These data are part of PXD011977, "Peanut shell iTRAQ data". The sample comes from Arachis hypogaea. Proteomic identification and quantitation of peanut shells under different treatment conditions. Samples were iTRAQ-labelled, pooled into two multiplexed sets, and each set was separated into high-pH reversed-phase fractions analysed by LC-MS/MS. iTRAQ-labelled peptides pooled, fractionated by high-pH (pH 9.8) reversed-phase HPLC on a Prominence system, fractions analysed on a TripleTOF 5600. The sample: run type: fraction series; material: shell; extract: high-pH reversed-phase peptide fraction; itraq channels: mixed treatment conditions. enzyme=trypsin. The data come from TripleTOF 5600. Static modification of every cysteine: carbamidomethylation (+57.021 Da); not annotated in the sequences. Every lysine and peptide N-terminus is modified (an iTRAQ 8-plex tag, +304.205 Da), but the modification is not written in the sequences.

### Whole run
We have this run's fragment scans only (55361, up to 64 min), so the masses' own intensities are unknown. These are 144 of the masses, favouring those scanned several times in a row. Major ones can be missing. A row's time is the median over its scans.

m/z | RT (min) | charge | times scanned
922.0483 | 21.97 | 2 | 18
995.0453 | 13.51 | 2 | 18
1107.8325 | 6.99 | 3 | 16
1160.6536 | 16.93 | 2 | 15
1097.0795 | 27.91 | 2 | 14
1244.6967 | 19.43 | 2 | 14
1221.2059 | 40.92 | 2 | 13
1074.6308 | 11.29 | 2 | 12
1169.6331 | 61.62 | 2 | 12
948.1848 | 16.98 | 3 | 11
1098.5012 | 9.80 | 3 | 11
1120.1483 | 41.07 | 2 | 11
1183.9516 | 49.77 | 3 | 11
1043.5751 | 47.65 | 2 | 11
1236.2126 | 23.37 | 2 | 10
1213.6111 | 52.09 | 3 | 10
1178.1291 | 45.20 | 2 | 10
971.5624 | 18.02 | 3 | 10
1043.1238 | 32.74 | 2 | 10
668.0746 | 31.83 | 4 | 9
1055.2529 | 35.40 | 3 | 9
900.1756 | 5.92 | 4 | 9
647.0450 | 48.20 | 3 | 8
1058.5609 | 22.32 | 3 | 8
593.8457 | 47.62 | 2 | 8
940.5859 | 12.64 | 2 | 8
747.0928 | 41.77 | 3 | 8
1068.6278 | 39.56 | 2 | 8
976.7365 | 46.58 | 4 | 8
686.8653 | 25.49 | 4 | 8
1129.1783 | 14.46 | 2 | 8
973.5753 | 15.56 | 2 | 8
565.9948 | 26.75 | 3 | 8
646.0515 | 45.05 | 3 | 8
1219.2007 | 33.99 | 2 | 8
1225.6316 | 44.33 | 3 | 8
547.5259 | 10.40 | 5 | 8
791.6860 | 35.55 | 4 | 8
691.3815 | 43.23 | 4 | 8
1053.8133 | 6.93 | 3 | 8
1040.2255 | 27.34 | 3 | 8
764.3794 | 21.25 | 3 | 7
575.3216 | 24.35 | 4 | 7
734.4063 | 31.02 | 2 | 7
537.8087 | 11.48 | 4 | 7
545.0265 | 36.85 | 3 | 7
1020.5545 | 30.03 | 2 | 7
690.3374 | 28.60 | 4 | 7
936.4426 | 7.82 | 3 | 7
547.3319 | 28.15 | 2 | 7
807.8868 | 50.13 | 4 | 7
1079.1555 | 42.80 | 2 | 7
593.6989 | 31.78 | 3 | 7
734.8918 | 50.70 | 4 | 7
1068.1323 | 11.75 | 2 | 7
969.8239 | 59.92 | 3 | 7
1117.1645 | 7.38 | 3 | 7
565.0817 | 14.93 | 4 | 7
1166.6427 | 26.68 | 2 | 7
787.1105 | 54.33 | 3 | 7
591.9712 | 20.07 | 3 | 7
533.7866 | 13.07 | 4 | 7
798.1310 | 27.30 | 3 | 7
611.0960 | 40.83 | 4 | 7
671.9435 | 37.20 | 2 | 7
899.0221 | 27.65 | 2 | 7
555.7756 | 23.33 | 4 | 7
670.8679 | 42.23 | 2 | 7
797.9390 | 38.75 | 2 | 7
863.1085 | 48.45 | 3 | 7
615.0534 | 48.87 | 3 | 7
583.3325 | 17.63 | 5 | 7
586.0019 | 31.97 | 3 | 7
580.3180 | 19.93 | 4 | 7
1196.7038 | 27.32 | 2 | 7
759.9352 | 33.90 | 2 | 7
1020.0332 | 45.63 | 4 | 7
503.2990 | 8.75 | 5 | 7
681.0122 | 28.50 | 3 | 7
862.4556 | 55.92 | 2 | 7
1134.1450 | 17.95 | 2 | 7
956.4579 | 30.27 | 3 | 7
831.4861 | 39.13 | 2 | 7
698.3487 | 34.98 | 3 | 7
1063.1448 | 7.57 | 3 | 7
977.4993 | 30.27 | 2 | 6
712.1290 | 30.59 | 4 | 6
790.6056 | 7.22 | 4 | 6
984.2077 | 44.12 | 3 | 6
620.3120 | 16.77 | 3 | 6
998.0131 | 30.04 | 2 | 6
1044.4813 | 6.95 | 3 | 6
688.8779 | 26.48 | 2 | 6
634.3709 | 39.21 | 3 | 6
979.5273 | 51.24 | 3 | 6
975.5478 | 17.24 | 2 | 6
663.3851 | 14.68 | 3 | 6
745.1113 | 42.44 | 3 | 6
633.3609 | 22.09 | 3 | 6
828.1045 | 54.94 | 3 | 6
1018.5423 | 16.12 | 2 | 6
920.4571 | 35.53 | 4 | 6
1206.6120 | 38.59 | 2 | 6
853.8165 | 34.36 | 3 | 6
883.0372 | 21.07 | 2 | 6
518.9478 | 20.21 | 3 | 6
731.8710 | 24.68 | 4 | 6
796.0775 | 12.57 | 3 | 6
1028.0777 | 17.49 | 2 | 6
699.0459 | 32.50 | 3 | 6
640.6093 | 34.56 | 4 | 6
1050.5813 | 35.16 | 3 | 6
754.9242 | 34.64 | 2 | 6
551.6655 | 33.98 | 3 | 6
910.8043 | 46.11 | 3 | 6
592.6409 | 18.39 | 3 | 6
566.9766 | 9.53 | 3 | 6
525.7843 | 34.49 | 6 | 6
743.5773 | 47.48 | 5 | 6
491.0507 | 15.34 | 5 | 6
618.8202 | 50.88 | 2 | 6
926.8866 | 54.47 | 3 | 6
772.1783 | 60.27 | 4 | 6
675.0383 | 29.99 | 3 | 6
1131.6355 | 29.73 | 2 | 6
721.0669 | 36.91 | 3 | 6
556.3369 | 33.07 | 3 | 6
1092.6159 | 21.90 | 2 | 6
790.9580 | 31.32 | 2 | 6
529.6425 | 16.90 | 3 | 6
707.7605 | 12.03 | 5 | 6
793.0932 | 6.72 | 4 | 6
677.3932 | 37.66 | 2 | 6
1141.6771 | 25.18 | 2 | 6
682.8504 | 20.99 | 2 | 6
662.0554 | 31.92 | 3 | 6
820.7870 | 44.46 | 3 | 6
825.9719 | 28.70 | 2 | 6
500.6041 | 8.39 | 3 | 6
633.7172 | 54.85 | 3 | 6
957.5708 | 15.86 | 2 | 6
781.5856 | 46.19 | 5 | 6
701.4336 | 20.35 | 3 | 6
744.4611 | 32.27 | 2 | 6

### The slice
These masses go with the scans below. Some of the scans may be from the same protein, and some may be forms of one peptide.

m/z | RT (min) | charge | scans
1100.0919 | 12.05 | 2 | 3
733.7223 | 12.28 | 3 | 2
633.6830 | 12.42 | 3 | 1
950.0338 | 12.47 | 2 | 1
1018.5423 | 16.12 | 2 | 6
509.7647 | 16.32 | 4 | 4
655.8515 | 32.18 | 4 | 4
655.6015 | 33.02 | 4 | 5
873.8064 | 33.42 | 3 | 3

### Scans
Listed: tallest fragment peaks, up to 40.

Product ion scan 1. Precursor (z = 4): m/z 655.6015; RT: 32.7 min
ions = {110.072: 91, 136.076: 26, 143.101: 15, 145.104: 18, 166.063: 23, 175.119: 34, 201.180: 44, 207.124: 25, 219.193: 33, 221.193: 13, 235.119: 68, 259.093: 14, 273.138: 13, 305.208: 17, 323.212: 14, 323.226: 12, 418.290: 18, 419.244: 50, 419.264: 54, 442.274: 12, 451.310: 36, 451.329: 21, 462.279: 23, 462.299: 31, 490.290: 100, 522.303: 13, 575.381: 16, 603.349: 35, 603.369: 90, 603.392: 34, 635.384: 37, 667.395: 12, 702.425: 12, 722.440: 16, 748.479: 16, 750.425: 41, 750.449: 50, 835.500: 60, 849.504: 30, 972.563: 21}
Fragment ions:
  175.119 y1
  522.303 y4
  635.384 y5
  748.479 y6
  835.500 y7
  972.563 y8
  490.290 b2
  603.369 b3
  750.449 b4
  849.504 b5
  462.299 a2
  575.381 a3
  207.124 int(PH-CO)
  235.119 int(PH)
  110.072 imm(H)
  136.076 imm(Y)
Interpretation: NALFVPHYNTNAHSIIYALR with an M+1 precursor (30%); or NALFVPHYNTN(deam)AHSIIYALR (30%); or NALFVPHYN(deam)TNAHSIIYALR (25%); or other (15%)
Protein: Cupin type-1 domain-containing protein (Ahy_A06g027766, A0A445CPR7)

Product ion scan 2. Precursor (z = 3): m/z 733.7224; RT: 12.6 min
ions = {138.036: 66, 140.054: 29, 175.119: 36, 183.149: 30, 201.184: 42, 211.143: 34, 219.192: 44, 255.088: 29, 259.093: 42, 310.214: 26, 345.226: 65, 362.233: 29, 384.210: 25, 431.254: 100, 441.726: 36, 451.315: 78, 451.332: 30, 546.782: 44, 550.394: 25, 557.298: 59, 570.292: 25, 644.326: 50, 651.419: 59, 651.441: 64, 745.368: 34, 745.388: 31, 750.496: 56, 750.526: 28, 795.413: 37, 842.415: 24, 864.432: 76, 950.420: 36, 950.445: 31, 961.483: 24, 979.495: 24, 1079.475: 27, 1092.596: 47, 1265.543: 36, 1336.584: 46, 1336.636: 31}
Fragment ions:
  451.315 y1
  550.394 y2
  651.441 y3
  750.496 y4
  362.233 b1
  950.445 b6
  1079.475 b7
  1265.543 b9
  1336.584 b10
Interpretation: GENESEEEGAIVTVK (99%)
Protein: Cupin type-1 domain-containing protein (Ahy_A06g027766, A0A445CPR7)

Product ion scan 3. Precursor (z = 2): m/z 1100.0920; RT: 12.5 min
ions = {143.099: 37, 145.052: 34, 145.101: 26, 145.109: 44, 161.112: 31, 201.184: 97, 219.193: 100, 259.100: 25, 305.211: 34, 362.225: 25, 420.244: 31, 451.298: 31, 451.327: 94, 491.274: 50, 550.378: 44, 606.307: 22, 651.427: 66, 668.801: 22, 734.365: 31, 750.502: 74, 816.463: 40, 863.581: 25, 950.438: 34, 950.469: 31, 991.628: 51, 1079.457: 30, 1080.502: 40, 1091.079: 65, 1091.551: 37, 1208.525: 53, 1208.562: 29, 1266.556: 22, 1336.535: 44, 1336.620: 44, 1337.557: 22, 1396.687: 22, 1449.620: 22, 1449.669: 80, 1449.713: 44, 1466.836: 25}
Same neutral mass as scan 2, in a different charge state and at about the same time. Recurring here: that scan's b6, y1, y3 and y4.
Fragment ions:
  451.327 y1
  550.378 y2
  651.427 y3
  750.502 y4
  863.581 y5
  991.628 y7
  491.274 b2
  734.365 b4
  950.438 b6
  1208.525 b8
  1449.669 b11
  1091.079 parent-H2O^2+
  1091.551 parent-NH3^2+
  305.211 tag ion
Interpretation: GENESEEEGAIVTVK (99%)
Protein: Cupin type-1 domain-containing protein (Ahy_A06g027766, A0A445CPR7)

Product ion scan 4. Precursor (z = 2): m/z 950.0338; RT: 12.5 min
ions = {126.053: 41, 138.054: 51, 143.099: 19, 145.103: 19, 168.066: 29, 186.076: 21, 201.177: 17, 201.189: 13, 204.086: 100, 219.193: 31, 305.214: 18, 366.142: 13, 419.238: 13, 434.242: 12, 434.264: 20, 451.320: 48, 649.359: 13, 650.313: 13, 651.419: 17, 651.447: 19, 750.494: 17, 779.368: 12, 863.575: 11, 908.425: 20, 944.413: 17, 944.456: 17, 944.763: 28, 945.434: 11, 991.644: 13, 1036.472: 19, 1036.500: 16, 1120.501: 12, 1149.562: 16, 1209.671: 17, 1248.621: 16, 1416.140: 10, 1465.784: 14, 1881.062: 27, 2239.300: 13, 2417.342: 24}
Relative to scan 2, the neutral mass is about 300.09 Da lighter. Recurring here: that scan's y1, y3 and y4. Moved by the same mass: that scan's b7 to 779.368 (b4 here), b10 to 1036.472 (b7 here).
Fragment ions:
  451.320 y1
  651.447 y3
  750.494 y4
  863.575 y5
  991.644 y7
  1465.784 y11
  779.368 b4
  908.425 b5
  1036.472 b7
  1149.562 b8
  1248.621 b9
  305.214 tag ion
Interpretation: ESEEEGAIVTVK (99%)
Protein: Cupin type-1 domain-containing protein (Ahy_A06g027766, A0A445CPR7)

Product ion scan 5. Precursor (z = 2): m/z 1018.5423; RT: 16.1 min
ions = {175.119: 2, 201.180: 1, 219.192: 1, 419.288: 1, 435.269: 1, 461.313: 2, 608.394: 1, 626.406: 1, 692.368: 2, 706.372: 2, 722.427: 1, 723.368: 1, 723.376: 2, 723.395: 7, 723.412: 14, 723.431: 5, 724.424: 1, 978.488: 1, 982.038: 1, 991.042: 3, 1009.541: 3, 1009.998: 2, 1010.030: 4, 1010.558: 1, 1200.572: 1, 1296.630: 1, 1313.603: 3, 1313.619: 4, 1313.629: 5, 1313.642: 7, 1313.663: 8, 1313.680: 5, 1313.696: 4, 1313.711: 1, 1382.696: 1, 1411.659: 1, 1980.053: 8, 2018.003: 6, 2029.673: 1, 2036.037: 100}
Fragment ions:
  175.119 y1
  435.269 y3
  692.368 y5
  1200.572 y10
  1313.663 y11
  461.313 b1
  608.394 b2
  723.412 b3
  1296.630 y11-NH3
  1411.659 y12-NH3
  706.372 b3-NH3
  1009.541 parent-H2O^2+
  1010.030 parent-NH3^2+
Interpretation: RFN(deam)LAGNHEQEFLR (98%)
Protein: Cupin type-1 domain-containing protein (Ahy_A06g027766, A0A445CPR7)

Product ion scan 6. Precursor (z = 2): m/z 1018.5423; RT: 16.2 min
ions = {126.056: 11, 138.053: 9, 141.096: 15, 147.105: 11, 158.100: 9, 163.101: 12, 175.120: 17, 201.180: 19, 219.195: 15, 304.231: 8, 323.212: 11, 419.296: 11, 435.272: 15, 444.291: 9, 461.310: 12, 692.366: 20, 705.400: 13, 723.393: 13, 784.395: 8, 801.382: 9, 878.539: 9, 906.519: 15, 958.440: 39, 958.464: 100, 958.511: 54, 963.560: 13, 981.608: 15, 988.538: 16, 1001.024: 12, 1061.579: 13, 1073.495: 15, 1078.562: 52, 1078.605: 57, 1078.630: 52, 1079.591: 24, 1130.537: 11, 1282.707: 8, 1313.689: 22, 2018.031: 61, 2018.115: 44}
Same precursor as scan 5 and at about the same time. A modification may sit on another residue here, which would move the fragments between the two sites. Recurring here: scan 5's b1, y1, y3 and y5.
Fragment ions:
  175.120 y1
  435.272 y3
  692.366 y5
  958.464 y7
  1073.495 y8
  1130.537 y9
  461.310 b1
  963.560 b6
  1078.605 b7
  801.382 b11^2+
  705.400 b3-NH3
  1061.579 b7-NH3
Interpretation: RFNLAGN(deam)HEQEFLR (99%)
Protein: Cupin type-1 domain-containing protein (Ahy_A06g027766, A0A445CPR7)

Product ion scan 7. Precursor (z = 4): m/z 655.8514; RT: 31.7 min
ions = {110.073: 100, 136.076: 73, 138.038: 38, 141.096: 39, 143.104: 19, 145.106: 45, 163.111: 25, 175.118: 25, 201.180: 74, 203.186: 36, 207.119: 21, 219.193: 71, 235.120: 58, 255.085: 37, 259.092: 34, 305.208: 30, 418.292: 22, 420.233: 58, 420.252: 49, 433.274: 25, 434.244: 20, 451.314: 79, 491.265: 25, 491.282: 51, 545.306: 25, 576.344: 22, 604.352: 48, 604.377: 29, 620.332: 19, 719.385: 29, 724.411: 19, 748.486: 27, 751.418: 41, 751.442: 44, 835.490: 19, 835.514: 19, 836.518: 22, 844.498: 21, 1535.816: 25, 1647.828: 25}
Fragment ions:
  175.118 y1
  748.486 y6
  835.514 y7
  1535.816 y13
  420.233 b1
  491.282 b2
  604.352 b3
  751.418 b4
  1647.828 b12
  110.073 imm(H)
  136.076 imm(Y)
  836.518 y7 isotope
Interpretation: N(deam)ALFVPHYNTNAHSIIYALR with an M+1 precursor (45%); or N(deam)ALFVPHYNTN(deam)AHSIIYALR (15%); or N(deam)ALFVPHYN(deam)TNAHSIIYALR (10%); or other (30%)
Protein: Cupin type-1 domain-containing protein (Ahy_A06g027766, A0A445CPR7), if the peptide is right

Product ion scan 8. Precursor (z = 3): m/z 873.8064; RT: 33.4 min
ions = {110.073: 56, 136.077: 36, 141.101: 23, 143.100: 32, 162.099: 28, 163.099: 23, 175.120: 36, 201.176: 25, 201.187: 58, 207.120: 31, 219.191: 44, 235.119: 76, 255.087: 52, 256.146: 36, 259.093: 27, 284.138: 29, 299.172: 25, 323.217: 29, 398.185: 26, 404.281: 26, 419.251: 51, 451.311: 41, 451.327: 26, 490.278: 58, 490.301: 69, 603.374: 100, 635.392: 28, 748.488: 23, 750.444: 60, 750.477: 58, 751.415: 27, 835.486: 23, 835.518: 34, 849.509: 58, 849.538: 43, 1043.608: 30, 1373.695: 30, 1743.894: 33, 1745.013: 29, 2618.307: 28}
Fragment ions:
  175.120 y1
  635.392 y5
  748.488 y6
  835.518 y7
  1043.608 y9
  419.251 b1
  490.301 b2
  603.374 b3
  750.444 b4
  849.509 b5
  398.185 int(PHY)
  110.073 imm(H)
  136.077 imm(Y)
Interpretation: NALFVPHYNTNAHSIIYALR with an M+1 precursor (55%); or NALFVPHYNTN(deam)AHSIIYALR (25%); or NALFVPHYN(deam)TNAHSIIYALR (5%)
Protein: Cupin type-1 domain-containing protein (Ahy_A06g027766, A0A445CPR7)

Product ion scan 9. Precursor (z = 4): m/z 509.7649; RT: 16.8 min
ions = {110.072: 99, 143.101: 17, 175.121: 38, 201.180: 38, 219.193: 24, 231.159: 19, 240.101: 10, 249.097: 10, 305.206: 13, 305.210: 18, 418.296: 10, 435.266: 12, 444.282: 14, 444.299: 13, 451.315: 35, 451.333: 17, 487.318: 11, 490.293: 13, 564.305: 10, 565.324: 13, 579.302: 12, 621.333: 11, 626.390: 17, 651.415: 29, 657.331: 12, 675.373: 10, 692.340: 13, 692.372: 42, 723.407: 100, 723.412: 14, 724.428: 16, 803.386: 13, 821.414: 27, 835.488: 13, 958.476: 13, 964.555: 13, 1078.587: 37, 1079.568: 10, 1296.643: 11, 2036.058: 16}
Same neutral mass as scan 5, in a different charge state. Shared peaks include scan 5's b3, y1, y3 and y5.
Fragment ions:
  175.121 y1
  435.266 y3
  564.305 y4
  692.372 y5
  821.414 y6
  958.476 y7
  657.331 y11^2+
  231.159 b1^2+
  723.407 b3
  964.555 b6
  1078.587 b7
  621.333 b13^3+
  1296.643 y11-NH3
  2036.058 parent
  110.072 imm(H)
  305.210 tag ion
Interpretation: RFN(deam)LAGNHEQEFLR (98%)
Protein: Cupin type-1 domain-containing protein (Ahy_A06g027766, A0A445CPR7)

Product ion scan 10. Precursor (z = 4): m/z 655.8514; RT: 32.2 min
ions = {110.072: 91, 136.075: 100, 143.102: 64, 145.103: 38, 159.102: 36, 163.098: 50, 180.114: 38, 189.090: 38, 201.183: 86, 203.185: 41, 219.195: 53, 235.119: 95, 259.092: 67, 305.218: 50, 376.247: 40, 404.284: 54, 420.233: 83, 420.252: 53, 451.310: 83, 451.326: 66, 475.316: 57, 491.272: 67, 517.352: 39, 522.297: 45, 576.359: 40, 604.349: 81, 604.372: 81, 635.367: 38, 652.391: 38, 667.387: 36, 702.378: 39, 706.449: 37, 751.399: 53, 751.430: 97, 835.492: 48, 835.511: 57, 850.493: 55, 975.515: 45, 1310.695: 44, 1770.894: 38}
Fragment ions:
  522.297 y4
  835.511 y7
  420.233 b1
  491.272 b2
  604.372 b3
  751.430 b4
  850.493 b5
  576.359 a3
  110.072 imm(H)
  136.075 imm(Y)
Interpretation: N(deam)ALFVPHYNTNAHSIIYALR with an M+1 precursor (35%); or N(deam)ALFVPHYNTN(deam)AHSIIYALR (20%); or N(deam)ALFVPHYN(deam)TNAHSIIYALR (15%); or other (30%)
Protein: Cupin type-1 domain-containing protein (Ahy_A06g027766, A0A445CPR7), if the peptide is right

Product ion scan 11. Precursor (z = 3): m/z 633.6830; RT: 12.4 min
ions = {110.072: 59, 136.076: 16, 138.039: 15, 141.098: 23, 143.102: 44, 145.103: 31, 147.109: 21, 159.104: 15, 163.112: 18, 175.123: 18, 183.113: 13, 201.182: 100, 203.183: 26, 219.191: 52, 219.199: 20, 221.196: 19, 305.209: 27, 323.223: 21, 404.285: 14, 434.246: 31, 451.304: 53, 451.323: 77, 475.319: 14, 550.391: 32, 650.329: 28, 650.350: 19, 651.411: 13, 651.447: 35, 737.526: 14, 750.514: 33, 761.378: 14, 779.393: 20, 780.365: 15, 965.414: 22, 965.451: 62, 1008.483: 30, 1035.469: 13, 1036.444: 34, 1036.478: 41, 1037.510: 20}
The same neutral mass as scan 4, at another charge and at about the same time. Recurring here: scan 4's b7, y1 and y3.
Fragment ions:
  451.323 y1
  550.391 y2
  651.447 y3
  750.514 y4
  650.329 b3
  779.393 b4
  965.451 b6
  1036.478 b7
  761.378 b4-H2O
  1008.483 a7
Interpretation: ESEEEGAIVTVK (99%)
Protein: Cupin type-1 domain-containing protein (Ahy_A06g027766, A0A445CPR7)

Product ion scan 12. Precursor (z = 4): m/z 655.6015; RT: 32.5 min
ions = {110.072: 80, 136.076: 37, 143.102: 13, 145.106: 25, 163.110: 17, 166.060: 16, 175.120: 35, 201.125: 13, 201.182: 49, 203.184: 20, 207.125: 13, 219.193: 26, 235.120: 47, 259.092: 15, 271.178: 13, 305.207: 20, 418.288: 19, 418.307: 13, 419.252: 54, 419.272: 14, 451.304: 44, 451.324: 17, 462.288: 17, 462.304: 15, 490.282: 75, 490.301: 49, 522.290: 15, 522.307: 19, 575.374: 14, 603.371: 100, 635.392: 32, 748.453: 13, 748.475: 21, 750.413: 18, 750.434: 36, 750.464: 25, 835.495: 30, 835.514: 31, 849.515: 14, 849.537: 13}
Fragment ions:
  175.120 y1
  522.307 y4
  635.392 y5
  748.475 y6
  835.495 y7
  419.252 b1
  490.301 b2
  603.371 b3
  750.434 b4
  849.515 b5
  271.178 y2-NH3
  462.304 a2
  575.374 a3
  201.125 int(SI)
  207.125 int(PH-CO)
  235.120 int(PH)
  110.072 imm(H)
  136.076 imm(Y)
Interpretation: NALFVPHYNTN(deam)AHSIIYALR (35%); or NALFVPHYNTNAHSIIYALR with an M+1 precursor (35%); or NALFVPHYN(deam)TNAHSIIYALR (25%)
Protein: Cupin type-1 domain-containing protein (Ahy_A06g027766, A0A445CPR7)

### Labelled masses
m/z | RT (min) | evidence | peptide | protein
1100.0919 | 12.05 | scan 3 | GENESEEEGAIVTVK | Cupin type-1 domain-containing protein (A0A445CPR7)
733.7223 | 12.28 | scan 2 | GENESEEEGAIVTVK | Cupin type-1 domain-containing protein (A0A445CPR7)
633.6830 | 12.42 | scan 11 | ESEEEGAIVTVK | Cupin type-1 domain-containing protein (A0A445CPR7)
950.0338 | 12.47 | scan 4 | ESEEEGAIVTVK | Cupin type-1 domain-containing protein (A0A445CPR7)
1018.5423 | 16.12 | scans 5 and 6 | RFNLAGN(deam)HEQEFLR | Cupin type-1 domain-containing protein (A0A445CPR7)
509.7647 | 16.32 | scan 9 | RFN(deam)LAGNHEQEFLR | Cupin type-1 domain-containing protein (A0A445CPR7)
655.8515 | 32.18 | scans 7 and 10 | N(deam)ALFVPHYNTNAHSIIYALR with an M+1 precursor (only a guess) | Cupin type-1 domain-containing protein (A0A445CPR7), if the peptide is right
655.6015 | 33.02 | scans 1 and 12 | NALFVPHYNTN(deam)AHSIIYALR (modification uncertain) | Cupin type-1 domain-containing protein (A0A445CPR7)
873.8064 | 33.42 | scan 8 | NALFVPHYNTNAHSIIYALR with an M+1 precursor (modification uncertain) | Cupin type-1 domain-containing protein (A0A445CPR7)

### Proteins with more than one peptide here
- Scans 1, 2, 3, 4, 5, 6, 8, 9, 11 and 12: 4 peptides of Cupin type-1 domain-containing protein (Ahy_A06g027766, A0A445CPR7). These scans cover residues 196-209, 286-300 and 400-419 of its 528 residues. Scans 7 and 10 may belong here too.